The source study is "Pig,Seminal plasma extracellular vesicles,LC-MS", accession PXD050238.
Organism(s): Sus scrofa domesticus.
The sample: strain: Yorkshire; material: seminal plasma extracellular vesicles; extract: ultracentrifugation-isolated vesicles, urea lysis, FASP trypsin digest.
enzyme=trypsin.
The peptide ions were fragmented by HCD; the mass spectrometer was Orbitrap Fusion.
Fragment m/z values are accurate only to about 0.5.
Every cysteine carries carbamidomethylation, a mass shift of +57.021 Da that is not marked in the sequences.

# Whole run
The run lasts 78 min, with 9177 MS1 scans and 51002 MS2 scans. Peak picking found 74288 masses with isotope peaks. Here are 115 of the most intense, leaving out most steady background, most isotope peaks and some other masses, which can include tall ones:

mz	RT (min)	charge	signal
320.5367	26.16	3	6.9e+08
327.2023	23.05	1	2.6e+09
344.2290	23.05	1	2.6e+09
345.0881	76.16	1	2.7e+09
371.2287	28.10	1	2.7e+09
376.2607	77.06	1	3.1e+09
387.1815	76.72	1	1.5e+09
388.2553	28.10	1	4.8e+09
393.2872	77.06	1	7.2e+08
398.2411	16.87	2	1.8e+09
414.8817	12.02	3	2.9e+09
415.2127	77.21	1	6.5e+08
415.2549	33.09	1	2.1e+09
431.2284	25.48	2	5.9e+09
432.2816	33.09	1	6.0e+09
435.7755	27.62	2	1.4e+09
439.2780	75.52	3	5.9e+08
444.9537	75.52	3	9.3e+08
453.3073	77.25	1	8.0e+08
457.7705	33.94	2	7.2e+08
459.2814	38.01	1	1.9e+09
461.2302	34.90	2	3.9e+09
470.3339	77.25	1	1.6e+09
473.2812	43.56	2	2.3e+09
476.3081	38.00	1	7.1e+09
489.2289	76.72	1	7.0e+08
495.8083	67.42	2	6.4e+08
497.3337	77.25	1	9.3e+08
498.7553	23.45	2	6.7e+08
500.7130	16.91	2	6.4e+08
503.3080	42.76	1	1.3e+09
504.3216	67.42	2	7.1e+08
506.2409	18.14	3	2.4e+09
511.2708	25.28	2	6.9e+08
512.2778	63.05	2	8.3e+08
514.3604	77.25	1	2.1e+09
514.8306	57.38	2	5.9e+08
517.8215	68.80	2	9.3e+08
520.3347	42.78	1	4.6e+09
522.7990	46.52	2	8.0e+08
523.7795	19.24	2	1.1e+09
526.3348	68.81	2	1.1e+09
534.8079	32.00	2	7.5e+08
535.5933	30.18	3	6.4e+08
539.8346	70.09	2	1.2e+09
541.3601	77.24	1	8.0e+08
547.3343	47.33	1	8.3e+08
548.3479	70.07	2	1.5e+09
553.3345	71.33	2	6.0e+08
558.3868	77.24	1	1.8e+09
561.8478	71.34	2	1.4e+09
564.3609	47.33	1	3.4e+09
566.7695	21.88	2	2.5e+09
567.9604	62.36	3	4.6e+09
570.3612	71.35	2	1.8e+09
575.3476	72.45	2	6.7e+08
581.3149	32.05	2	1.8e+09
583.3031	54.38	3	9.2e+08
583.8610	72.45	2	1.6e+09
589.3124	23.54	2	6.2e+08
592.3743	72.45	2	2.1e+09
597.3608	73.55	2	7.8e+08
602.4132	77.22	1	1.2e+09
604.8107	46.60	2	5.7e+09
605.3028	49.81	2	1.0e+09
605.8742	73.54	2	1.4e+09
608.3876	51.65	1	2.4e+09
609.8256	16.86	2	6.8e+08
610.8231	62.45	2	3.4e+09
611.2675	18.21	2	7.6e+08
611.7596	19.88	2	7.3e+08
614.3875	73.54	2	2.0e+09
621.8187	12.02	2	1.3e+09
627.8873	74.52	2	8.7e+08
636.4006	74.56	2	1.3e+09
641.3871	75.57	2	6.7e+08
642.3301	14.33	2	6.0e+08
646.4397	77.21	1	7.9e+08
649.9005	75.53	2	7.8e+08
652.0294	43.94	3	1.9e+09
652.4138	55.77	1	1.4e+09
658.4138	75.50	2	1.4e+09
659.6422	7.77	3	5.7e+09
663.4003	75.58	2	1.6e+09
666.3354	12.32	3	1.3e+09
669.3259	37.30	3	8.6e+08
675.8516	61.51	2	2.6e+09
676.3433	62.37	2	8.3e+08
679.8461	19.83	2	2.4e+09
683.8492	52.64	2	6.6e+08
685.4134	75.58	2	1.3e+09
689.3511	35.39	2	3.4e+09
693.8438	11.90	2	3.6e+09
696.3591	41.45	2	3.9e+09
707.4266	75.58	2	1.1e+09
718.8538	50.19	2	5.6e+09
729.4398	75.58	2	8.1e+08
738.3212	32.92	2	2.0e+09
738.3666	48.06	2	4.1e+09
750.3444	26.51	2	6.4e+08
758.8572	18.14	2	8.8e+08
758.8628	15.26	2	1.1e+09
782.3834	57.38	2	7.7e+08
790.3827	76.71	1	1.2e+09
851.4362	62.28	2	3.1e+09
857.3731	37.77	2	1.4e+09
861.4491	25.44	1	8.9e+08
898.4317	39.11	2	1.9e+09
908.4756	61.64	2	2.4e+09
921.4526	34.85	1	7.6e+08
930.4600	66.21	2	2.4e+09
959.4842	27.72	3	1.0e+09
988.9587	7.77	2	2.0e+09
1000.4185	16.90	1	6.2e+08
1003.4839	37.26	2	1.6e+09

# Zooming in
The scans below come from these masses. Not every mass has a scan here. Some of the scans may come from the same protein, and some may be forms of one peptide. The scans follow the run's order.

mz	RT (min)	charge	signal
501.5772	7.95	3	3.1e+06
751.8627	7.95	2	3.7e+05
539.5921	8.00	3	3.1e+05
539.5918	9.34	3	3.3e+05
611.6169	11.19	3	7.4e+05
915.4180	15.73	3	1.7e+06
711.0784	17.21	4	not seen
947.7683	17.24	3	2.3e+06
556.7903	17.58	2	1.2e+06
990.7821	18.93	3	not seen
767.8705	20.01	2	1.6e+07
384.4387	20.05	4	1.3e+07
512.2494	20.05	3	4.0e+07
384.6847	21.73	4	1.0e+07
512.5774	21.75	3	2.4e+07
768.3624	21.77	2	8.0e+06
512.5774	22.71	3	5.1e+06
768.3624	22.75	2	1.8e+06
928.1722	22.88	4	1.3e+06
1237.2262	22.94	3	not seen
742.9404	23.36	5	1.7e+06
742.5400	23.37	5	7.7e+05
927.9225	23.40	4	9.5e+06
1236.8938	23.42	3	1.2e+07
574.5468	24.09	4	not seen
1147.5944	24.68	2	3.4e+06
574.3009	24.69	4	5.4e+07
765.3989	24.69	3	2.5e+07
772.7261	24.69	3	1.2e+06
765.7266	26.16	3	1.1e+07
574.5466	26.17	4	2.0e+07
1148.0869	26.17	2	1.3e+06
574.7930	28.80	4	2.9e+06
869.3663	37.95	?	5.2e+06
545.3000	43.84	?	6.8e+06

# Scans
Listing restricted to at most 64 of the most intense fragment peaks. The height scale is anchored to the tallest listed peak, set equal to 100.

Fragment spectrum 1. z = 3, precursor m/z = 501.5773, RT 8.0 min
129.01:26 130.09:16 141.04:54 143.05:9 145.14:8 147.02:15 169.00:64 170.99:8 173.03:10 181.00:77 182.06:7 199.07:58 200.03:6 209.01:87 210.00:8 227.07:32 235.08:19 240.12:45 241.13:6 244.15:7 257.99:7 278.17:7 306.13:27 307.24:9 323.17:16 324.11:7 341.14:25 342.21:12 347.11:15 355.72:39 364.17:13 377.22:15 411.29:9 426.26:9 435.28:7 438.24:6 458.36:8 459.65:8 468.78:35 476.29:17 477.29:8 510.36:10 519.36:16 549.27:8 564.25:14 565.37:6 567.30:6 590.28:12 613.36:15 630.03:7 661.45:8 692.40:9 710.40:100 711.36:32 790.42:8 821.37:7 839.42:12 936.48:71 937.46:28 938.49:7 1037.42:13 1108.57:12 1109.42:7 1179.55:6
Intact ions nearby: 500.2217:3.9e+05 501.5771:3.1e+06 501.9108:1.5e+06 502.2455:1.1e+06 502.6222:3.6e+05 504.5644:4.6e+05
Putative IDs:
- EPPAATPEPHEAEK, 0.99
Protein: Na(+)/H(+) exchange regulatory cofactor NHE-RF (NHERF1, A0A4X1SHQ2)
Explained peaks:
  710.40 y6
  936.48 y8
  199.07 a2
  355.72 y6++
  468.78 y8++
  711.36 y6 isotope
  227.07 b2
  937.46 y8 isotope
  306.13 b3-H2O
  476.29 y4
  519.36 y9++
  613.36 y5
  347.11 y3
  147.02 y1
  377.22 b4-H2O
  1037.42 y9
  839.42 y7
  1108.57 y10
  590.28 y11++
  510.36 y9-H2O++
  426.26 y12+++
  411.29 y7-H2O++
  692.40 y6-H2O
  549.27 b6-H2O
  1109.42 y10 isotope
  630.03 y12-H2O++
  821.37 y7-H2O
  567.30 b6
  1179.55 y11
  438.24 a5

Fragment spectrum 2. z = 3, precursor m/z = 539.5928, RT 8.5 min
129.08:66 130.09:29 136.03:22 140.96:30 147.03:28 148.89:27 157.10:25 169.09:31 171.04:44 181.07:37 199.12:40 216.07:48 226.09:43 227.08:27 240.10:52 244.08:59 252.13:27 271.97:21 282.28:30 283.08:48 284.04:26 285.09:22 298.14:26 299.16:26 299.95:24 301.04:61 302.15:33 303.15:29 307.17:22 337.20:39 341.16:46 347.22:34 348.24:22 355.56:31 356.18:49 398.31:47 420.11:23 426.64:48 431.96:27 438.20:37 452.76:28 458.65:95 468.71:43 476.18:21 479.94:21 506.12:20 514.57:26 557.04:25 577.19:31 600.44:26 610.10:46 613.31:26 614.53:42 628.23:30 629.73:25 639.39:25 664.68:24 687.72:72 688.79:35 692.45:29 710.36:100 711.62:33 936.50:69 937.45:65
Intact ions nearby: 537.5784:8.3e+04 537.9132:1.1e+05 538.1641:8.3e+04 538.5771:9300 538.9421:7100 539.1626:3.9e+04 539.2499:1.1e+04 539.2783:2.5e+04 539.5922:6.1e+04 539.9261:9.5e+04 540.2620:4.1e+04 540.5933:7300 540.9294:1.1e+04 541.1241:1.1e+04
Relative to scan 1, the neutral mass is about 114.05 Da heavier. Recurring here: that scan's y1, y3, y4, y5, y6, y8 and y8++.
Putative IDs:
- NEPPAATPEPHEAEK, 0.99
Protein: Na(+)/H(+) exchange regulatory cofactor NHE-RF (NHERF1, A0A4X1SHQ2)
Explained peaks:
  710.36 y6
  458.65 y13+++
  687.72 y13++
  936.50 y8
  129.08 y1-H2O
  244.08 b2
  216.07 a2
  341.16 b3 or b7++
  226.09 b2-H2O
  468.71 y8++
  438.20 b4
  347.22 y3
  147.03 y1
  613.31 y5
  420.11 y7++ or b4-H2O
  476.18 y4

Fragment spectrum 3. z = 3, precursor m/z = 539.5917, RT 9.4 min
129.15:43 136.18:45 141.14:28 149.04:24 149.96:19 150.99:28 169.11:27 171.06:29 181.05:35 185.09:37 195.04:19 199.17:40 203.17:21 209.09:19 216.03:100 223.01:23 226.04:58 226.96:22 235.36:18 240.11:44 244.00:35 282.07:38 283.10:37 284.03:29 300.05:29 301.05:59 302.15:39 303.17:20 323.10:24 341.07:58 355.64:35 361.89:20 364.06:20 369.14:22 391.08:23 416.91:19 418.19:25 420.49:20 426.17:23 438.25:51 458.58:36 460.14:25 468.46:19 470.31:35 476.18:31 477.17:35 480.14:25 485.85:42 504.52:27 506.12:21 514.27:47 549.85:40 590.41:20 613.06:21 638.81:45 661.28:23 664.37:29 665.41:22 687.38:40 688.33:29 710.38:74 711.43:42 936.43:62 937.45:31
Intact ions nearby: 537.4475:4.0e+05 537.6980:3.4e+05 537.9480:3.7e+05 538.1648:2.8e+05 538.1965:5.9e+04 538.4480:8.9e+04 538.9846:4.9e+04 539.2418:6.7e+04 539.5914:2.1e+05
Same precursor as scan 2. Recurring here: scan 2's b2, b4, y4, y5, y6, y8 and y13++.
Putative IDs:
- NEPPAATPEPHEAEK, 0.99
Protein: Na(+)/H(+) exchange regulatory cofactor NHE-RF (NHERF1, A0A4X1SHQ2)
Explained peaks:
  216.03 a2
  710.38 y6
  936.43 y8
  341.07 b3 or b7++
  438.25 b4
  638.81 y12++
  129.15 y1-H2O
  711.43 y6 isotope
  687.38 y13++
  244.00 b2
  476.18 y4
  937.45 y8 isotope
  323.10 b3-H2O
  613.06 y5
  590.41 y11++
  420.49 y7++ or y12-H2O+++

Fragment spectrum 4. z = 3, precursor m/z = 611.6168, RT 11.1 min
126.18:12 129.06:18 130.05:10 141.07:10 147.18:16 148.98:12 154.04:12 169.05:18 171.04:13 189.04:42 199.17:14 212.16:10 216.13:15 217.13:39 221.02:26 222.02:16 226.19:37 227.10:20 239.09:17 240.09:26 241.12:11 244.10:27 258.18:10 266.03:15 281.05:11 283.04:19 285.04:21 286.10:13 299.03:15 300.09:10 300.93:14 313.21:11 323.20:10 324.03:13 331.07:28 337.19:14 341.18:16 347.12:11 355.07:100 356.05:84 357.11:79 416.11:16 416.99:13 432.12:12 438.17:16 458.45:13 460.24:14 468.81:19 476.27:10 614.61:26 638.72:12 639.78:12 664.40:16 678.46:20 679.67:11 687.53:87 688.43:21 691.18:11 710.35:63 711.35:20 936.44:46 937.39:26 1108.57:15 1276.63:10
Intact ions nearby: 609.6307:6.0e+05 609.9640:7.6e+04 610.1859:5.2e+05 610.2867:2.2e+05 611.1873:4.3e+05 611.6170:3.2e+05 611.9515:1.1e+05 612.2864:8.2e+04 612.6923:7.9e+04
Relative to scan 2, the neutral mass is about 216.07 Da heavier. Shared peaks include that scan's y1, y3, y4, y6, y8, y8++ and y13++. Shifted by that mass: scan 2's b2 to 460.24 (b4 here).
Putative IDs:
- SENEPPAATPEPHEAEK, 0.99
Protein: Na(+)/H(+) exchange regulatory cofactor NHE-RF (NHERF1, A0A4X1SHQ2)
Explained peaks:
  687.53 y13++
  710.35 y6
  936.44 y8
  189.04 a2
  217.13 b2
  331.07 b3
  937.39 y8 isotope
  711.35 y6 isotope
  468.81 y8++
  129.06 y1-H2O
  147.18 y1
  1108.57 y10
  460.24 b4
  199.17 b2-H2O
  432.12 a4
  638.72 y12++
  347.12 y3
  313.21 b3-H2O or y8+++
  476.27 y4
  258.18 y2-H2O
  1276.63 y12

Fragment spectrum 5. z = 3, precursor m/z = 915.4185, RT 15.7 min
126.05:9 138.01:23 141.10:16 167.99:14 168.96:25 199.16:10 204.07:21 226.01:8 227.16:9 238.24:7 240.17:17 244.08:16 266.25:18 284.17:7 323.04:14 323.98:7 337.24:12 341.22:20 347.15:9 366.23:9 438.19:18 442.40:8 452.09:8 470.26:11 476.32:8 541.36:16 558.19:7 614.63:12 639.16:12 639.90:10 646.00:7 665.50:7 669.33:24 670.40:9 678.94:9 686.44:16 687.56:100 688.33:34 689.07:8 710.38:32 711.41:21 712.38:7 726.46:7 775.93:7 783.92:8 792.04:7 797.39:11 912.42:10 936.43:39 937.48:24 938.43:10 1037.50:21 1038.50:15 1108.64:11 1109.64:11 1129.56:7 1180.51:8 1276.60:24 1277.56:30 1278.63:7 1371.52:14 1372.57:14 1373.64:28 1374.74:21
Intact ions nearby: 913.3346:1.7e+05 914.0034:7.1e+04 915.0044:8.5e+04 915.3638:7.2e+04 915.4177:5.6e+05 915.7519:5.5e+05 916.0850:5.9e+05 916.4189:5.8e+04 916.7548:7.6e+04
Compared with scan 4, the neutral mass is about 911.41 Da heavier. The peaks in common include that scan's y3, y4, y6, y8, y10, y12 and y13++. Shifted by that mass: scan 4's b4 to 1371.52 (b14 here).
Putative IDs:
- PAATEAQGADSENEPPAATPEPHEAEK, 0.99
Protein: Na(+)/H(+) exchange regulatory cofactor NHE-RF (NHERF1, A0A4X1SHQ2)
Explained peaks:
  687.56 y13++
  936.43 y8
  710.38 y6
  1373.64 y13
  168.96 b2
  1276.60 y12
  669.33 b7
  937.48 y8 isotope
  1374.74 y13 isotope
  1037.50 y9
  341.22 b4
  240.17 b3
  141.10 a2
  541.36 b6
  686.44 b14++
  1372.57 b14 isotope
  1371.52 b14
  470.26 b5
  1108.64 y10
  797.39 b9
  912.42 b10
  670.40 b7 isotope
  347.15 y3
  476.32 y4

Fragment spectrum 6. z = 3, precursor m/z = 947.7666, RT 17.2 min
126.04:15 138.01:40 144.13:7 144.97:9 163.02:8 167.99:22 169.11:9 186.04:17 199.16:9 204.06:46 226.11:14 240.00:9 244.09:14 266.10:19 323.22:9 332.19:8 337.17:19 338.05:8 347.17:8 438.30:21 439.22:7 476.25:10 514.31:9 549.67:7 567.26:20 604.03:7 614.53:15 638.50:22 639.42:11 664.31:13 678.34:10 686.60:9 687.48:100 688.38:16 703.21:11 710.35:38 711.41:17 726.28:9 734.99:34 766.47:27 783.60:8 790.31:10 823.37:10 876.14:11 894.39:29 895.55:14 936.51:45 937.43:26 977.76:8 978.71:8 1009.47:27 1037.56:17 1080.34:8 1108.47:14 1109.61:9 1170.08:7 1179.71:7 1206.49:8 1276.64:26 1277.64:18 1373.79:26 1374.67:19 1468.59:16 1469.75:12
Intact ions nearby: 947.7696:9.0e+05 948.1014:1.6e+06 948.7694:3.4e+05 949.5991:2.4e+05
Against scan 5, this peptide measures about 97.04 Da heavier. Shared peaks include that scan's y4, y6, y8, y9, y10, y12, y13 and y13++. Shifted by that mass: scan 5's b2 to 266.10 (b3 here), b3 to 337.17 (b4 here), b4 to 438.30 (b5 here), b5 to 567.26 (b6 here), b7 to 766.47 (b8 here).
Putative IDs:
- PPAATEAQGADSENEPPAATPEPHEAEK, 0.99
Protein: Na(+)/H(+) exchange regulatory cofactor NHE-RF (NHERF1, A0A4X1SHQ2)
Explained peaks:
  687.48 y13++
  936.51 y8
  710.35 y6
  734.99 b15++
  894.39 b10
  1009.47 b11
  766.47 b8
  1373.79 y13
  1276.64 y12
  937.43 y8 isotope
  438.30 b5
  567.26 b6
  337.17 b4
  266.10 b3
  1374.67 y13 isotope
  1277.64 y12 isotope
  1037.56 y9
  711.41 y6 isotope
  1468.59 b15
  895.55 b10 isotope
  1108.47 y10
  1469.75 b15 isotope
  823.37 b9
  476.25 y4
  1109.61 y10 isotope
  347.17 y3
  783.60 b16++
  439.22 b5 isotope
  1179.71 y11

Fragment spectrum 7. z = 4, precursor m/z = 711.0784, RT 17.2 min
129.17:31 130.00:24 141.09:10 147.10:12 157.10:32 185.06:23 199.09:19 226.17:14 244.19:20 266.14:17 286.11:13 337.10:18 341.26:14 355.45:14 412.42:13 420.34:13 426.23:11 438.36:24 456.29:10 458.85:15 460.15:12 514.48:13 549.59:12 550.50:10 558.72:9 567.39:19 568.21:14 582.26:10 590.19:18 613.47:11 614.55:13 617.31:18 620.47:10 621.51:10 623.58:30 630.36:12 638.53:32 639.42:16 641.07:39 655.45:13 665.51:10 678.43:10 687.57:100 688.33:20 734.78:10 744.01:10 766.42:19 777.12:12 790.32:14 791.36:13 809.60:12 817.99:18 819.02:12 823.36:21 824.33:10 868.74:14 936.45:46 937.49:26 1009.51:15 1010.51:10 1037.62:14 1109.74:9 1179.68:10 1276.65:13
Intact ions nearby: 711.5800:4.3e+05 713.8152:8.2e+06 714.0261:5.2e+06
The same neutral mass as scan 6, at another charge and at about the same time. The peaks in common include scan 6's b9, b11, b15++, y8, y9, y11, y12 and y13++.
Putative IDs:
- PPAATEAQGADSENEPPAATPEPHEAEK, 0.99
Protein: Na(+)/H(+) exchange regulatory cofactor NHE-RF (NHERF1, A0A4X1SHQ2)
Explained peaks:
  687.57 y13++
  936.45 y8
  638.53 b7
  129.17 y1-H2O
  937.49 y8 isotope
  438.36 b5
  823.36 b9
  567.39 b6
  766.42 b8
  337.10 b4
  266.14 b3
  639.42 b7 isotope
  1009.51 b11
  1037.62 y9
  420.34 b5-H2O or y7++
  1276.65 y12
  147.10 y1
  613.47 y5
  824.33 b9 isotope
  1010.51 b11 isotope
  734.78 b15++
  1179.68 y11

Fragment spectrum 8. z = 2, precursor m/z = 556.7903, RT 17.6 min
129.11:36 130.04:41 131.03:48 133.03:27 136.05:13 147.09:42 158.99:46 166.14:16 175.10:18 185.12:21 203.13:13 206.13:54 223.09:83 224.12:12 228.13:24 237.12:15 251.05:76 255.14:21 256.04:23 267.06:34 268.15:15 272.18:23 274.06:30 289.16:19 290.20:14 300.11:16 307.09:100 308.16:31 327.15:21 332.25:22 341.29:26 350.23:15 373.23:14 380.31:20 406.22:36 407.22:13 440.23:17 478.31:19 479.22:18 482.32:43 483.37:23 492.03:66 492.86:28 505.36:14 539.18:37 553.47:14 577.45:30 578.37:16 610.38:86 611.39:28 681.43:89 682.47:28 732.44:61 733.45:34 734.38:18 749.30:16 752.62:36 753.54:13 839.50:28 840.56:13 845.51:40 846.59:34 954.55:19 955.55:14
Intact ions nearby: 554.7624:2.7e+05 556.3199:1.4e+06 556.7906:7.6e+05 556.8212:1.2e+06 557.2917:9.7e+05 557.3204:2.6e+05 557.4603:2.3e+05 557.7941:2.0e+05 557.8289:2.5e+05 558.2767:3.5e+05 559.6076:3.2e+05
Putative IDs:
- SADSAAGAPLPR, 0.99
Protein: Na(+)/H(+) exchange regulatory cofactor NHE-RF (NHERF1, A0A4X1SHQ2)
Explained peaks:
  681.43 y7
  610.38 y6
  131.03 a2
  158.99 b2
  482.32 y4
  752.62 y8
  274.06 b3
  611.39 y6 isotope
  839.50 y9
  682.47 y7 isotope
  341.29 y7++
  272.18 y2
  256.04 b3-H2O
  255.14 y2-NH3
  954.55 y10
  175.10 y1
  553.47 y5
  955.55 y10 isotope
  840.56 y9 isotope
  753.54 y8 isotope

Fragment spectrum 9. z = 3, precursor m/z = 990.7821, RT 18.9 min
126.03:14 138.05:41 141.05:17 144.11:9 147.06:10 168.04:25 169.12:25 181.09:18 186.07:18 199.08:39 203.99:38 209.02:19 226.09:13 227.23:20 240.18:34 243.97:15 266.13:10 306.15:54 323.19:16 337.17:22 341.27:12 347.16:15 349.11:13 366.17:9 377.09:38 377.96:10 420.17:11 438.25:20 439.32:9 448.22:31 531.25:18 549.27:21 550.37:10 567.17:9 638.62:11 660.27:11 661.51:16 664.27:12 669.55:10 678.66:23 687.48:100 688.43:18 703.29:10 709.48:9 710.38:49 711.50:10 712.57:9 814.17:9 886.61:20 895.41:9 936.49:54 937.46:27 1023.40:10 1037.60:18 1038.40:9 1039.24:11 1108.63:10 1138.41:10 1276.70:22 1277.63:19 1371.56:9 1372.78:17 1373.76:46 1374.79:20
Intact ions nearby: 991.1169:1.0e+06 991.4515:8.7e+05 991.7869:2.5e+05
Against scan 7, this peptide measures about 129.04 Da heavier. The peaks in common include scan 7's y1, y8, y9, y12 and y13++. Moved by the same mass: that scan's b8 to 895.41 (b9 here).
Putative IDs:
- EPPAATEAQGADSENEPPAATPEPHEAEK, 0.99
Protein: Na(+)/H(+) exchange regulatory cofactor NHE-RF (NHERF1, A0A4X1SHQ2)
Explained peaks:
  687.48 y13++
  936.49 y8
  306.15 b3-H2O
  710.38 y6
  1373.76 y13
  199.08 a2
  448.22 b5-H2O or b9++
  937.46 y8 isotope
  1276.70 y12
  549.27 b6-H2O
  227.23 b2
  1374.79 y13 isotope
  1277.63 y12 isotope
  1037.60 y9
  1372.78 y27++
  347.16 y3
  1023.40 b11
  1108.63 y10
  550.37 b6-H2O isotope
  711.50 y6 isotope
  147.06 y1
  1038.40 y9 isotope
  895.41 b9

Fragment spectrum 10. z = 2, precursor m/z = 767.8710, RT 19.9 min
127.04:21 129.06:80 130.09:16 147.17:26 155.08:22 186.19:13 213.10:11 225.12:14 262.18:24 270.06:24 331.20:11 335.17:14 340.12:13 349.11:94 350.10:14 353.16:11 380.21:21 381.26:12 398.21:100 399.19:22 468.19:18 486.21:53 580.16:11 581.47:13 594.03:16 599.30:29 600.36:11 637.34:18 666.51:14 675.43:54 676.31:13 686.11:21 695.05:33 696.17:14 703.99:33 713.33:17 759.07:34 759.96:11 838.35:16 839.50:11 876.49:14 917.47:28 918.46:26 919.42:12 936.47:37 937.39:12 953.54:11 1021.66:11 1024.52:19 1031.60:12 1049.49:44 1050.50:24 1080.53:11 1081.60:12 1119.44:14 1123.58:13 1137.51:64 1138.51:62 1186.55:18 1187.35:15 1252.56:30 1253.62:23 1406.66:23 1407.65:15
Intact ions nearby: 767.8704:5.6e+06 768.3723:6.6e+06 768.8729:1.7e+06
Putative IDs:
- KGPN(+0.98)GYGFNLHSDK, 0.99
Protein: Na(+)/H(+) exchange regulatory cofactor NHE-RF (NHERF1, A0A4X1SHQ2)
Explained peaks:
  398.21 b4
  349.11 y3
  129.06 y1-H2O
  1137.51 y10
  675.43 y12++ or b7
  486.21 y4
  1049.49 b10
  936.47 b9
  759.07 precursor-H2O++
  703.99 y13++
  695.05 b13++ or y13-H2O++
  1252.56 y11
  599.30 y5
  917.47 y8
  147.17 y1
  1050.50 b10 isotope
  262.18 y2
  1406.66 y13
  1253.62 y11 isotope
  399.19 b4 isotope
  380.21 b4-H2O
  1186.55 b11
  637.34 b12++
  468.19 y4-H2O
  713.33 y6
  594.03 b11++
  1407.65 y13 isotope
  350.10 y3 isotope
  666.51 y12-H2O++
  186.19 b2
  937.39 b9 isotope
  1031.60 b10-H2O
  1080.53 y9
  331.20 y3-H2O

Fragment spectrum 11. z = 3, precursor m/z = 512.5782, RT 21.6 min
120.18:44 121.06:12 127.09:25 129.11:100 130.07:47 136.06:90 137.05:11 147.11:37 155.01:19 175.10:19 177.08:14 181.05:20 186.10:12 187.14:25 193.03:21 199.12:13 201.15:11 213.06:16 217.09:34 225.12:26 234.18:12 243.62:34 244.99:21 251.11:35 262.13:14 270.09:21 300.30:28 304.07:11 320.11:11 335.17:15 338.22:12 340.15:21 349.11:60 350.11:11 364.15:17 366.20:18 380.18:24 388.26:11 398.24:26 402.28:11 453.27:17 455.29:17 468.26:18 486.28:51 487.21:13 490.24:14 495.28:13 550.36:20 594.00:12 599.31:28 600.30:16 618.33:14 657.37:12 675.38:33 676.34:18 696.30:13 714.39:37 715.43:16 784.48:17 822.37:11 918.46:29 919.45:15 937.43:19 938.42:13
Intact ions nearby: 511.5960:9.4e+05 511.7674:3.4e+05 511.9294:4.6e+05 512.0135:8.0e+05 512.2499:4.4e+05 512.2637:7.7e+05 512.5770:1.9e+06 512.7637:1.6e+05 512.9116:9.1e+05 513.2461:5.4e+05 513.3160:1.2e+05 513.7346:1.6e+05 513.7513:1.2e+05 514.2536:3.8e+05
Relative to scan 10, this peptide measures about 0.99 Da heavier. Shared peaks include scan 10's b2, b4, y1, y2, y3, y4 and y5.
Putative IDs:
- KGPN(+0.98)GYGFN(+0.98)LHSDK, 0.95
Protein: Na(+)/H(+) exchange regulatory cofactor NHE-RF (NHERF1, A0A4X1SHQ2)
Explained peaks:
  129.11 y1-H2O
  136.06 Imm-Y
  349.11 y3
  486.28 y4
  120.18 Imm-F
  147.11 y1
  714.39 y6
  243.62 y4++
  675.38 b7
  918.46 y8
  599.31 y5
  300.30 y5++
  398.24 b4
  380.18 b4-H2O or y10+++
  937.43 b9
  175.10 y3++
  676.34 b7 isotope
  468.26 y4-H2O
  455.29 b5
  715.43 y6 isotope
  262.13 y2
  618.33 b6
  487.21 y4 isotope
  938.42 b9 isotope
  186.10 b2
  338.22 b7++
  657.37 b7-H2O
  822.37 b8
  350.11 y3 isotope

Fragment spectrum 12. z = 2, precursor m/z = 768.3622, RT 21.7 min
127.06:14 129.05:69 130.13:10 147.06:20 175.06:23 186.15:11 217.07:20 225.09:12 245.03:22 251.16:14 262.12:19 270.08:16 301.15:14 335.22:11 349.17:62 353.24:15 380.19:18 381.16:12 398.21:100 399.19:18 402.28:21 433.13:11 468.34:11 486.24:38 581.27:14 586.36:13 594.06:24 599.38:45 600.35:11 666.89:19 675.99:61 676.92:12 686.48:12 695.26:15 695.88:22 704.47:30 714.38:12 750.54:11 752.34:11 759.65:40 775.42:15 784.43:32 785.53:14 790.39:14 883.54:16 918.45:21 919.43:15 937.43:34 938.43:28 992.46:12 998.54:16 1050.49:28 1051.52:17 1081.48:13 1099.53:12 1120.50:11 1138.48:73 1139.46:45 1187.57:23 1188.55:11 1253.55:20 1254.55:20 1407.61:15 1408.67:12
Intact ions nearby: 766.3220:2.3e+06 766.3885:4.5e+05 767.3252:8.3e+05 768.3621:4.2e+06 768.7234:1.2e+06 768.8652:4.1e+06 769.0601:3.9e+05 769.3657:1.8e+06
Same neutral mass as scan 11, in a different charge state and at about the same time. The peaks in common include scan 11's b9, y1, y2, y3, y4, y5, y6 and y8.
Putative IDs:
- KGPN(+0.98)GYGFN(+0.98)LHSDK, 0.99
Protein: Na(+)/H(+) exchange regulatory cofactor NHE-RF (NHERF1, A0A4X1SHQ2)
Explained peaks:
  398.21 b4
  1138.48 y10
  129.05 y1-H2O
  349.17 y3
  675.99 y12++
  599.38 y5
  1139.46 y10 isotope
  759.65 precursor-H2O++
  486.24 y4
  937.43 b9
  704.47 y13++
  1050.49 b10
  1187.57 b11
  245.03 y2-NH3
  918.45 y8
  147.06 y1
  1253.55 y11
  262.12 y2
  380.19 b4-H2O
  399.19 b4 isotope
  1051.52 b10 isotope
  1407.61 y13
  581.27 y5-H2O
  1081.48 y9
  1408.67 y13 isotope
  714.38 y6
  1188.55 b11 isotope
  186.15 b2
  1120.50 y10-H2O

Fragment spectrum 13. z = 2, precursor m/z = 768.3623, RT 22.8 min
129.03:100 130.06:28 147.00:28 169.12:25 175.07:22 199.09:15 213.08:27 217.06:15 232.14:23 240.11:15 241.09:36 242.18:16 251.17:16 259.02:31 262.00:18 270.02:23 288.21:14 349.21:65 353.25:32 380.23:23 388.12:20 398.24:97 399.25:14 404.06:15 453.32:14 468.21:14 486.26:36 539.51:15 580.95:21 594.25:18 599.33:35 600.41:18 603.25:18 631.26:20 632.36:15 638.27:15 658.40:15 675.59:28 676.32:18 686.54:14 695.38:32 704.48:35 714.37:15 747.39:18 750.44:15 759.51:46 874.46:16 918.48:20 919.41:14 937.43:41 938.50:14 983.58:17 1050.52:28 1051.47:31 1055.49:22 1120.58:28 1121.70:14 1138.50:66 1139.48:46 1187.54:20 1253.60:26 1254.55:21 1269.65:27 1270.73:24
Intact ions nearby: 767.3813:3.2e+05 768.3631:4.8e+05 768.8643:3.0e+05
Same precursor as scan 12. Recurring here: that scan's y3, y4, y5, y6, y8, y10, y11 and y13++.
Putative IDs:
- KGPN(+0.98)GYGFN(+0.98)LHSDK, 0.98
Protein: Na(+)/H(+) exchange regulatory cofactor NHE-RF (NHERF1, A0A4X1SHQ2)
Explained peaks:
  398.24 b4
  1138.50 y10
  349.21 y3
  759.51 precursor-H2O++
  1139.48 y10 isotope
  937.43 b9
  486.26 y4
  704.48 y13++
  599.33 y5
  695.38 b13++ or y13-H2O++
  147.00 y1
  1120.58 y10-H2O
  1050.52 b10
  1253.60 y11
  169.12 b2-NH3
  380.23 b4-H2O
  1254.55 y11 isotope
  918.48 y8
  1187.54 b11
  600.41 y5 isotope
  594.25 b11++
  714.37 y6
  658.40 b7-NH3
  1121.70 y10-H2O isotope
  399.25 b4 isotope
  468.21 y4-H2O
  938.50 b9 isotope

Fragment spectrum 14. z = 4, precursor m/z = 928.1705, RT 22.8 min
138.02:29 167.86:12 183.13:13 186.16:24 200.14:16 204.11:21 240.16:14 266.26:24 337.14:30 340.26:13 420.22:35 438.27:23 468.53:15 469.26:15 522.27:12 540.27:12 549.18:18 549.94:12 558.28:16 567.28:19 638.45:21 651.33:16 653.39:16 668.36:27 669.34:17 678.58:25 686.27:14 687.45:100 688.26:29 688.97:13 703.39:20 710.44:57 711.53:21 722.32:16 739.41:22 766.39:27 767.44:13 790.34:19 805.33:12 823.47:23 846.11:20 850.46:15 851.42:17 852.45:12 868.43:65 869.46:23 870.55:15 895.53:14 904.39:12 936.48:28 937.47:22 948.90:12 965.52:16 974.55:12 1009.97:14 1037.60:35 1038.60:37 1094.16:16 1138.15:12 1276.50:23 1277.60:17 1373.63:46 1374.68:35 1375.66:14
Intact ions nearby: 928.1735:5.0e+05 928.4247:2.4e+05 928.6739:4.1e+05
Putative IDs:
- AQEGPGQAEPPAATEAQGADSENEPPAATPEPHEAEK selected as M+1, 0.85
Protein: Na(+)/H(+) exchange regulatory cofactor NHE-RF (NHERF1, A0A4X1SHQ2)
Explained peaks:
  687.45 y13++
  868.43 b9
  710.44 y6
  1373.63 y13
  1038.60 y20++
  1374.68 y13 isotope
  1037.60 y9
  420.22 y7++
  936.48 y8
  668.36 b7
  869.46 b9 isotope
  739.41 b8
  711.53 y6 isotope
  846.11 b18++
  851.42 b9-NH3
  965.52 b10
  200.14 b2
  722.32 b8-NH3
  651.33 b7-NH3
  850.46 b9-H2O
  1009.97 y19++
  183.13 b2-NH3
  540.27 b6
  522.27 b6-H2O
  974.55 y18++
  1138.15 y22++

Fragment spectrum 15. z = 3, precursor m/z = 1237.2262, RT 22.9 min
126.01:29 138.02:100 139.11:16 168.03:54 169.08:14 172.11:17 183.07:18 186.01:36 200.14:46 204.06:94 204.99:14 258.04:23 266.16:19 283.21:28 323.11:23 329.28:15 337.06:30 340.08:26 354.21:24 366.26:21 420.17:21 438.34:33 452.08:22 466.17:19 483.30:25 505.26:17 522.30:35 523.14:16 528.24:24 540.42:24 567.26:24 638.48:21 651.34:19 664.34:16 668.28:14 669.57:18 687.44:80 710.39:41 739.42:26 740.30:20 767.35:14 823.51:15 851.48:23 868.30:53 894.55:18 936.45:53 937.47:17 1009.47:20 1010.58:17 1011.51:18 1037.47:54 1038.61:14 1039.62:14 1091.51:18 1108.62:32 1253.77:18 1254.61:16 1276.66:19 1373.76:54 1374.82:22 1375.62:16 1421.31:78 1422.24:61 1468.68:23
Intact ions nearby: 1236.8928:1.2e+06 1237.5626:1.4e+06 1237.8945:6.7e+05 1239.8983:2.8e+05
Putative IDs:
- AQEGPGQAEPPAATEAQGADSENEPPAATPEPHEAEK selected as M+1, 0.85
Protein: Na(+)/H(+) exchange regulatory cofactor NHE-RF (NHERF1, A0A4X1SHQ2)
Explained peaks:
  687.44 y13++
  1421.31 y28++
  1373.76 y13
  1037.47 y9
  868.30 b9
  936.45 y8
  200.14 b2
  710.39 y6
  522.30 b6-H2O
  1108.62 y10
  739.42 b8
  483.30 b5
  540.42 b6
  851.48 b9-NH3
  1374.82 y13 isotope
  420.17 y7++
  466.17 b5-NH3
  1276.66 y12
  651.34 b7-NH3
  183.07 b2-NH3
  1091.51 y10-NH3
  937.47 y8 isotope
  172.11 a2
  523.14 b6-H2O isotope
  329.28 b3 or y3-H2O
  668.28 b7

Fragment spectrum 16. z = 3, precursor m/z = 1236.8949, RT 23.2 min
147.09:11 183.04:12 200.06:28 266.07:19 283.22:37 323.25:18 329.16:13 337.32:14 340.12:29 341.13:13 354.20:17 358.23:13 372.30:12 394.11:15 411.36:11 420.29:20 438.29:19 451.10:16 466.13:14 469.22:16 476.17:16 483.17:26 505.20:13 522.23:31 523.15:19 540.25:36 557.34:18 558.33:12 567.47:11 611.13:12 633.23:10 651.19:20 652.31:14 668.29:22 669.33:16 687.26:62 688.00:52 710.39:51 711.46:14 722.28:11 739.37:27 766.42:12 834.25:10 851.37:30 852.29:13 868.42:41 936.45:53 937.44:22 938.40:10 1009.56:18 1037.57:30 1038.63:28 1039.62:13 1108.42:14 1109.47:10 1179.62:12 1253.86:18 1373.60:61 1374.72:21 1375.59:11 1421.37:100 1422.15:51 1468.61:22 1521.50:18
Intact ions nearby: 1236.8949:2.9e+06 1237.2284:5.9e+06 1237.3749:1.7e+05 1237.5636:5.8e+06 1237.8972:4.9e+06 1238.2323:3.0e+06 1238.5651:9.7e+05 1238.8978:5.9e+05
Against scan 9, the neutral mass is about 738.34 Da heavier. The peaks in common include scan 9's y1, y6, y8, y9 and y13.
Putative IDs:
- AQEGPGQAEPPAATEAQGADSENEPPAATPEPHEAEK, 0.99
Protein: Na(+)/H(+) exchange regulatory cofactor NHE-RF (NHERF1, A0A4X1SHQ2)
Explained peaks:
  1421.37 y28++
  1373.60 y13
  936.45 y8
  710.39 y6
  868.42 b9
  540.25 b6
  522.23 b6-H2O
  1037.57 y9
  851.37 b9-NH3
  200.06 b2
  739.37 b8
  483.17 b5
  937.44 y8 isotope
  668.29 b7
  1374.72 y13 isotope
  651.19 b7-NH3
  420.29 y7++
  1521.50 y30++
  476.17 y4
  711.46 y6 isotope
  466.13 b5-NH3
  329.16 b3
  852.29 b9-NH3 isotope
  358.23 a4
  1179.62 y11
  183.04 b2-NH3
  722.28 b8-NH3
  147.09 y1

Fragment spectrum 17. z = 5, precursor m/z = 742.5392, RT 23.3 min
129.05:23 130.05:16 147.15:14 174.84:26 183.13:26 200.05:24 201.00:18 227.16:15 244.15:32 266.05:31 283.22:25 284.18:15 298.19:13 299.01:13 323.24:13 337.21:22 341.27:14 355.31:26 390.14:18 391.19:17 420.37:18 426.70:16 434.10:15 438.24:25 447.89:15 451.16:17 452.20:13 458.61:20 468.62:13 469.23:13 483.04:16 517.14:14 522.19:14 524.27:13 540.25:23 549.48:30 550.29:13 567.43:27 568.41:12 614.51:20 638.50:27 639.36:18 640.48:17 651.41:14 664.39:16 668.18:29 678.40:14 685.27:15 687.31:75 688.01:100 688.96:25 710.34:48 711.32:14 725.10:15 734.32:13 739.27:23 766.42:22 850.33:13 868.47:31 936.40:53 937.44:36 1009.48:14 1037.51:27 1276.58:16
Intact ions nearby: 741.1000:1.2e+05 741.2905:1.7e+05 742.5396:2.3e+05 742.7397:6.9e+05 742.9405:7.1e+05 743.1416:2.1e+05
The same neutral mass as scan 16, in a different charge state and at about the same time. The peaks in common include that scan's b7, b8, b9, y1, y6, y7++, y8 and y9.
Putative IDs:
- AQEGPGQAEPPAATEAQGADSENEPPAATPEPHEAEK, 0.90
Protein: Na(+)/H(+) exchange regulatory cofactor NHE-RF (NHERF1, A0A4X1SHQ2)
Explained peaks:
  687.31 y13++
  936.40 y8
  710.34 y6
  937.44 y8 isotope
  868.47 b9
  668.18 b7
  1037.51 y9
  200.05 b2
  540.25 b6
  739.27 b8
  129.05 y1-H2O
  420.37 y7++
  1276.58 y12
  147.15 y1
  522.19 b6-H2O
  711.32 y6 isotope
  850.33 b9-H2O

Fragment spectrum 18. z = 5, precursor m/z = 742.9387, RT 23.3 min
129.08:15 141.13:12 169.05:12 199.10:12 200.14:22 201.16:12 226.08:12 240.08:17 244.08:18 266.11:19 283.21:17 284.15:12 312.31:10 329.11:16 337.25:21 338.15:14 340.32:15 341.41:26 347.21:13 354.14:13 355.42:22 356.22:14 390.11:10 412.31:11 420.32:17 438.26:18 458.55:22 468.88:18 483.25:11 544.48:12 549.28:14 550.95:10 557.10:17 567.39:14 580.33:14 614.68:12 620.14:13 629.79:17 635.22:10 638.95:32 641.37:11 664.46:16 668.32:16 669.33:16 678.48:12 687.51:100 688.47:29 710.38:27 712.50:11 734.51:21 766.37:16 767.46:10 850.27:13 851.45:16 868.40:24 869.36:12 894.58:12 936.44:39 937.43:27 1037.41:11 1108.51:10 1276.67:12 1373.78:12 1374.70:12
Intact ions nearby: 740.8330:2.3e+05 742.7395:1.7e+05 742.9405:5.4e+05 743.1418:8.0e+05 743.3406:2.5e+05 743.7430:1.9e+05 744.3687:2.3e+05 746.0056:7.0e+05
Putative IDs:
- AQEGPGQAEPPAATEAQGADSENEPPAATPEPHEAEK selected as M+2, 0.75
- AQEGPGQAEPPAATEAQGADSEN(+0.98)EPPAATPEPHEAEK selected as M+1, 0.10
A deamidated peptide is hard to tell from a heavier isotope of the unmodified one.
Protein: Na(+)/H(+) exchange regulatory cofactor NHE-RF (NHERF1, A0A4X1SHQ2)
Explained peaks under the best match:
  687.51 y13++
  936.44 y8
  638.95 y12++
  710.38 y6
  937.43 y8 isotope
  868.40 b9
  200.14 b2
  468.88 y8++
  420.32 y7++
  329.11 b3
  668.32 b7
  129.08 y1-H2O
  347.21 y3
  869.36 b9 isotope
  1373.78 y13
  1374.70 y13 isotope
  1276.67 y12
  1037.41 y9
  483.25 b5
  1108.51 y10

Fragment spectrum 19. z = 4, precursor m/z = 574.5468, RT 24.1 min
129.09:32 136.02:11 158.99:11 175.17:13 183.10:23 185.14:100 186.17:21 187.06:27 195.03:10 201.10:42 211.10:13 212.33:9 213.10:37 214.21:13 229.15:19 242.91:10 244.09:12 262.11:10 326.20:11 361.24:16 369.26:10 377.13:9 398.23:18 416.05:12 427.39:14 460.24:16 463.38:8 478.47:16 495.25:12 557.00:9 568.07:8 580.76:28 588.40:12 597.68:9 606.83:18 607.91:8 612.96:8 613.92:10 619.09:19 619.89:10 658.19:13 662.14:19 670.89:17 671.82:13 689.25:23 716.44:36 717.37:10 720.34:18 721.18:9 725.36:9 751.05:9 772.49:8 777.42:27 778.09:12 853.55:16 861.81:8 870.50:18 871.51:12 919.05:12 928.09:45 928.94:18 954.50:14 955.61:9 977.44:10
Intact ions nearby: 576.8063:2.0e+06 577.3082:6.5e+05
Putative IDs:
- LVEVN(+0.98)GENVEKETHQQVVSR, 0.98
Protein: Na(+)/H(+) exchange regulatory cofactor NHE-RF (NHERF1, A0A4X1SHQ2)
Explained peaks:
  185.14 a2
  928.09 y16++
  213.10 b2
  716.44 y6
  777.42 y13++
  870.50 y15++
  720.34 y12++
  670.89 y11++
  460.24 y4
  361.24 y3
  853.55 y7
  427.39 y7++
  954.50 y8
  175.17 y1
  588.40 y5
  977.44 y17++
  262.11 y2
  717.37 y6 isotope
  725.36 b7-NH3

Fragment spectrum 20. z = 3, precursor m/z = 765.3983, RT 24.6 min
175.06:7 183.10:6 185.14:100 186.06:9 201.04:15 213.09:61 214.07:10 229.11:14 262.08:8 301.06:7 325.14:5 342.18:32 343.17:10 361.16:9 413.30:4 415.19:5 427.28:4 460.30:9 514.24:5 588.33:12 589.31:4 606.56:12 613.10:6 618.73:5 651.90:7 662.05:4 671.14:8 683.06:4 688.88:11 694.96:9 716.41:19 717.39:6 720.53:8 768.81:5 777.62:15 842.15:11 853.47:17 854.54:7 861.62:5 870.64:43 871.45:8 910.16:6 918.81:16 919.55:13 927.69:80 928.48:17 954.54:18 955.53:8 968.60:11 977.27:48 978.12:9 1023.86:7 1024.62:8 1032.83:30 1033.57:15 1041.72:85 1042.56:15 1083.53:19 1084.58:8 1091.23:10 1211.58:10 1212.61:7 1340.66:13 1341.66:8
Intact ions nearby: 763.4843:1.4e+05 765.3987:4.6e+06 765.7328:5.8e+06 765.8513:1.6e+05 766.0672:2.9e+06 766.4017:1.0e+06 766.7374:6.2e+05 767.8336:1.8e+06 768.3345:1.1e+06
Compared with scan 19, the neutral mass is about 0.99 Da lighter. The peaks in common include scan 19's y7, y7++, y8, y12++, y13++, y15++, y16++ and y17++.
Putative IDs:
- LVEVNGENVEKETHQQVVSR, 0.99
Protein: Na(+)/H(+) exchange regulatory cofactor NHE-RF (NHERF1, A0A4X1SHQ2)
Explained peaks:
  185.14 a2
  1041.72 y18++
  927.69 y16++
  213.09 b2
  977.27 y17++
  870.64 y15++
  342.18 b3
  1083.53 y9 or b10
  716.41 y6
  954.54 y8
  853.47 y7
  777.62 y13++
  1340.66 y11 or b12
  588.33 y5
  606.56 y10++ or b11++
  842.15 y14++
  1211.58 b11 or y10
  1091.23 y19++
  361.16 y3
  694.96 y18+++
  460.30 y4
  671.14 y11++ or b12++
  720.53 y12++
  955.53 y8 isotope
  262.08 y2
  651.90 y17+++
  854.54 y7 isotope
  175.06 y1
  717.39 y6 isotope
  861.62 y15-H2O++
  618.73 y16+++
  413.30 a4
  589.31 y5 isotope
  427.28 y7++

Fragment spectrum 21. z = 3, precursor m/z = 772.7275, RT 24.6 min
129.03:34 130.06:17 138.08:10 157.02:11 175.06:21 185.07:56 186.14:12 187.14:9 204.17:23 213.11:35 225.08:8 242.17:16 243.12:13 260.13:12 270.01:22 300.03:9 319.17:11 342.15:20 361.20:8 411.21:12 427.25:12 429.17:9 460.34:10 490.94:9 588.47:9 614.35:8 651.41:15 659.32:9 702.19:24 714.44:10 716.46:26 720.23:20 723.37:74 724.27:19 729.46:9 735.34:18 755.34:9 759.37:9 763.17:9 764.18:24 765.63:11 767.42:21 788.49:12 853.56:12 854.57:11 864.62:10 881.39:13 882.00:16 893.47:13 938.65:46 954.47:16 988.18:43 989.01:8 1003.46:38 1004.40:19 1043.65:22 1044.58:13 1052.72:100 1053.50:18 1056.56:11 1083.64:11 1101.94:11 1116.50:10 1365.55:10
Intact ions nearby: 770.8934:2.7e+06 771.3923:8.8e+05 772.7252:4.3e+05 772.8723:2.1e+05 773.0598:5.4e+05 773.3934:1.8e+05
Relative to scan 20, this peptide measures about 21.99 Da heavier. Recurring here: that scan's b2, b3, y1, y3, y4, y6 and y7++. Moved by the same mass, divided by the ion's charge: that scan's y13++ to 788.49, y15++ to 881.39, y16++ to 938.65, y17++ to 988.18, y18++ to 1052.72.
Putative IDs:
- LVEVNGENVEKETHQQVVSR with a sodium ion in place of a proton (+21.982 Da); the site is not settled, 0.90
Protein: Na(+)/H(+) exchange regulatory cofactor NHE-RF (NHERF1, A0A4X1SHQ2)
Explained peaks:
  1052.72 y18++
  723.37 b7-H2O or b13-H2O++
  185.07 a2
  938.65 y16++
  988.18 y17++
  213.11 b2
  716.46 y6
  702.19 y18+++
  1043.65 y18-H2O++
  175.06 y1
  342.15 b3
  735.34 y19+++
  954.47 y8 or b9
  881.39 y15++
  788.49 y13++
  427.25 y7++
  1101.94 y19++
  1083.64 b10
  460.34 y4
  361.20 y3

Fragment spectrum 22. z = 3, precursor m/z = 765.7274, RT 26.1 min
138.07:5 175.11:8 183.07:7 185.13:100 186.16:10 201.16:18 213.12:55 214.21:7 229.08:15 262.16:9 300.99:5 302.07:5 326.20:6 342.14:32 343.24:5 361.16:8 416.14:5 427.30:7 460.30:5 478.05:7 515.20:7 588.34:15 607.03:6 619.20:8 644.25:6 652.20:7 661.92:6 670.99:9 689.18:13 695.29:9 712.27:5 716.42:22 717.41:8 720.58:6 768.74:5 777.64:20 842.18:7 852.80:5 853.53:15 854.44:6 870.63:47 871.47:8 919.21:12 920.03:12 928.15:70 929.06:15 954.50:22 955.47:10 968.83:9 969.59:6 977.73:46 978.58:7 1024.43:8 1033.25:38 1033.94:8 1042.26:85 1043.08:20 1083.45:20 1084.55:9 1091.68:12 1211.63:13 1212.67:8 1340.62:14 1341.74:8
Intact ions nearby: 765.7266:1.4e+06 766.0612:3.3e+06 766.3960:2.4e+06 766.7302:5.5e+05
The same neutral mass as scan 19, at another charge, but 2 min later. The peaks in common include scan 19's y7++, y8, y11++, y12++, y13++, y15++, y16++ and y17++.
Putative IDs:
- LVEVN(+0.98)GENVEKETHQQVVSR, 0.95
- LVEVNGEN(+0.98)VEKETHQQVVSR, 0.05
The doubt is over which residue is modified.
Protein: Na(+)/H(+) exchange regulatory cofactor NHE-RF (NHERF1, A0A4X1SHQ2)
Explained peaks under the best match:
  185.13 a2
  1042.26 y18++
  928.15 y16++
  213.12 b2
  870.63 y15++
  977.73 y17++
  342.14 b3
  716.42 y6
  954.50 y8
  777.64 y13++
  1083.45 y9
  588.34 y5
  853.53 y7
  1340.62 y11
  1211.63 y10
  1091.68 y19++
  695.29 y18+++
  670.99 y11++
  262.16 y2
  361.16 y3
  717.41 y6 isotope
  175.11 y1
  427.30 y7++
  842.18 y14++
  720.58 y12++
  661.92 y11-H2O++
  460.30 y4

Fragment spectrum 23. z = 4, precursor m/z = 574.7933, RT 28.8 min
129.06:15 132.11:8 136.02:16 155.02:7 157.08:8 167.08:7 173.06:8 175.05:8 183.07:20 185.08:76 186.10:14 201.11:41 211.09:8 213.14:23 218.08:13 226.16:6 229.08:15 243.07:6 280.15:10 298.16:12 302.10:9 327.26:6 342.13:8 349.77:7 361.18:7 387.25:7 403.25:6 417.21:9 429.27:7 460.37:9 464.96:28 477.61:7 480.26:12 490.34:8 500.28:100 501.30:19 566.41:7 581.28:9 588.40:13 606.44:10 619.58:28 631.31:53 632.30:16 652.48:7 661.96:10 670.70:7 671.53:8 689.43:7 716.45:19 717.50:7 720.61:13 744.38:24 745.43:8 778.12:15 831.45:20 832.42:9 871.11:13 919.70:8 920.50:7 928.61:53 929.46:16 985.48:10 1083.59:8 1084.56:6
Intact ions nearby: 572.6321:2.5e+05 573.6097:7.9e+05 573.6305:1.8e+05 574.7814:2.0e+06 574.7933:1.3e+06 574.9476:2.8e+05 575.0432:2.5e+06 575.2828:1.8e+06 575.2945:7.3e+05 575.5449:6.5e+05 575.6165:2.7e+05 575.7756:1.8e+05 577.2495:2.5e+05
Against scan 22, this peptide measures about 0.98 Da heavier. Shared peaks include scan 22's y4, y5, y6, y9, y12++, y13++, y15++ and y16++.
Putative IDs:
- LVEVN(+0.98)GEN(+0.98)VEKETHQQVVSR, 0.98
Protein: Na(+)/H(+) exchange regulatory cofactor NHE-RF (NHERF1, A0A4X1SHQ2)
Explained peaks:
  185.08 a2
  928.61 y16++
  619.58 y16+++
  213.14 b2
  716.45 y6
  778.12 y13++
  588.40 y5
  720.61 y12++
  871.11 y15++
  661.96 y11-H2O++
  606.44 y10++
  460.37 y4
  581.28 y15+++
  175.05 y1
  342.13 b3
  157.08 y1-H2O
  1083.59 y9
  652.48 y17+++
  717.50 y6 isotope
  361.18 y3
  1084.56 y9 isotope

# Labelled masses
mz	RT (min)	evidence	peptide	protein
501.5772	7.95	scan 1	EPPAATPEPHEAEK	NHERF1
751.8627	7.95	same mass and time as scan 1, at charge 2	EPPAATPEPHEAEK	NHERF1
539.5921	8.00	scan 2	NEPPAATPEPHEAEK	NHERF1
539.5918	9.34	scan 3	NEPPAATPEPHEAEK	NHERF1
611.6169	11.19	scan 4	SENEPPAATPEPHEAEK	NHERF1
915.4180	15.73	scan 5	PAATEAQGADSENEPPAATPEPHEAEK	NHERF1
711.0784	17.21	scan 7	PPAATEAQGADSENEPPAATPEPHEAEK	NHERF1
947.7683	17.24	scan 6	PPAATEAQGADSENEPPAATPEPHEAEK	NHERF1
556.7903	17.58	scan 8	SADSAAGAPLPR	NHERF1
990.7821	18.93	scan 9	EPPAATEAQGADSENEPPAATPEPHEAEK	NHERF1
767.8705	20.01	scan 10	KGPN(+0.98)GYGFNLHSDK	NHERF1
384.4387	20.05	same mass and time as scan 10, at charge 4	KGPN(+0.98)GYGFNLHSDK	NHERF1
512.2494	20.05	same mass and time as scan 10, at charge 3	KGPN(+0.98)GYGFNLHSDK	NHERF1
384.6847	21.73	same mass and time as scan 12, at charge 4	KGPN(+0.98)GYGFN(+0.98)LHSDK	NHERF1
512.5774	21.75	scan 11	KGPN(+0.98)GYGFN(+0.98)LHSDK	NHERF1
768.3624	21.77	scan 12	KGPN(+0.98)GYGFN(+0.98)LHSDK	NHERF1
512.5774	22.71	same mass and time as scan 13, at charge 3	KGPN(+0.98)GYGFN(+0.98)LHSDK	NHERF1
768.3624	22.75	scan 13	KGPN(+0.98)GYGFN(+0.98)LHSDK	NHERF1
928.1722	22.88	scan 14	AQEGPGQAEPPAATEAQGADSENEPPAATPEPHEAEK selected as M+1	NHERF1
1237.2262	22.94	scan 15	AQEGPGQAEPPAATEAQGADSENEPPAATPEPHEAEK selected as M+1	NHERF1
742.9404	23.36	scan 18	AQEGPGQAEPPAATEAQGADSENEPPAATPEPHEAEK selected as M+2 (uncertain)	NHERF1
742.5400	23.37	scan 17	AQEGPGQAEPPAATEAQGADSENEPPAATPEPHEAEK	NHERF1
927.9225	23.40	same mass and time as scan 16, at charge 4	AQEGPGQAEPPAATEAQGADSENEPPAATPEPHEAEK	NHERF1
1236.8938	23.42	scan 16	AQEGPGQAEPPAATEAQGADSENEPPAATPEPHEAEK	NHERF1
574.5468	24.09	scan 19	LVEVN(+0.98)GENVEKETHQQVVSR	NHERF1
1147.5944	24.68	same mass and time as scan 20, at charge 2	LVEVNGENVEKETHQQVVSR	NHERF1
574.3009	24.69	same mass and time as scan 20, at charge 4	LVEVNGENVEKETHQQVVSR	NHERF1
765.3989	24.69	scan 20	LVEVNGENVEKETHQQVVSR	NHERF1
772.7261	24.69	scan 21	LVEVNGENVEKETHQQVVSR with a sodium ion in place of a proton (+21.982 Da) (unlocalised)	NHERF1
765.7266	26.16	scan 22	LVEVN(+0.98)GENVEKETHQQVVSR (site uncertain)	NHERF1
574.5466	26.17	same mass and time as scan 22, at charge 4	LVEVN(+0.98)GENVEKETHQQVVSR (site uncertain)	NHERF1
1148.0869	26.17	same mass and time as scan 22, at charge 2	LVEVN(+0.98)GENVEKETHQQVVSR (site uncertain)	NHERF1
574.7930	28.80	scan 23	LVEVN(+0.98)GEN(+0.98)VEKETHQQVVSR	NHERF1
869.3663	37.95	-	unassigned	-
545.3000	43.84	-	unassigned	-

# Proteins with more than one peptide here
- Scans 1, 2, 3, 4, 5, 6, 7, 8, 9, 10, 11, 12, 13, 14, 15, 16, 17, 18, 19, 20, 21, 22 and 23: 10 peptides of Na(+)/H(+) exchange regulatory cofactor NHE-RF (NHERF1, A0A4X1SHQ2). These scans cover residues 2-13, 59-78, 113-149 and 166-179 of its 365 residues.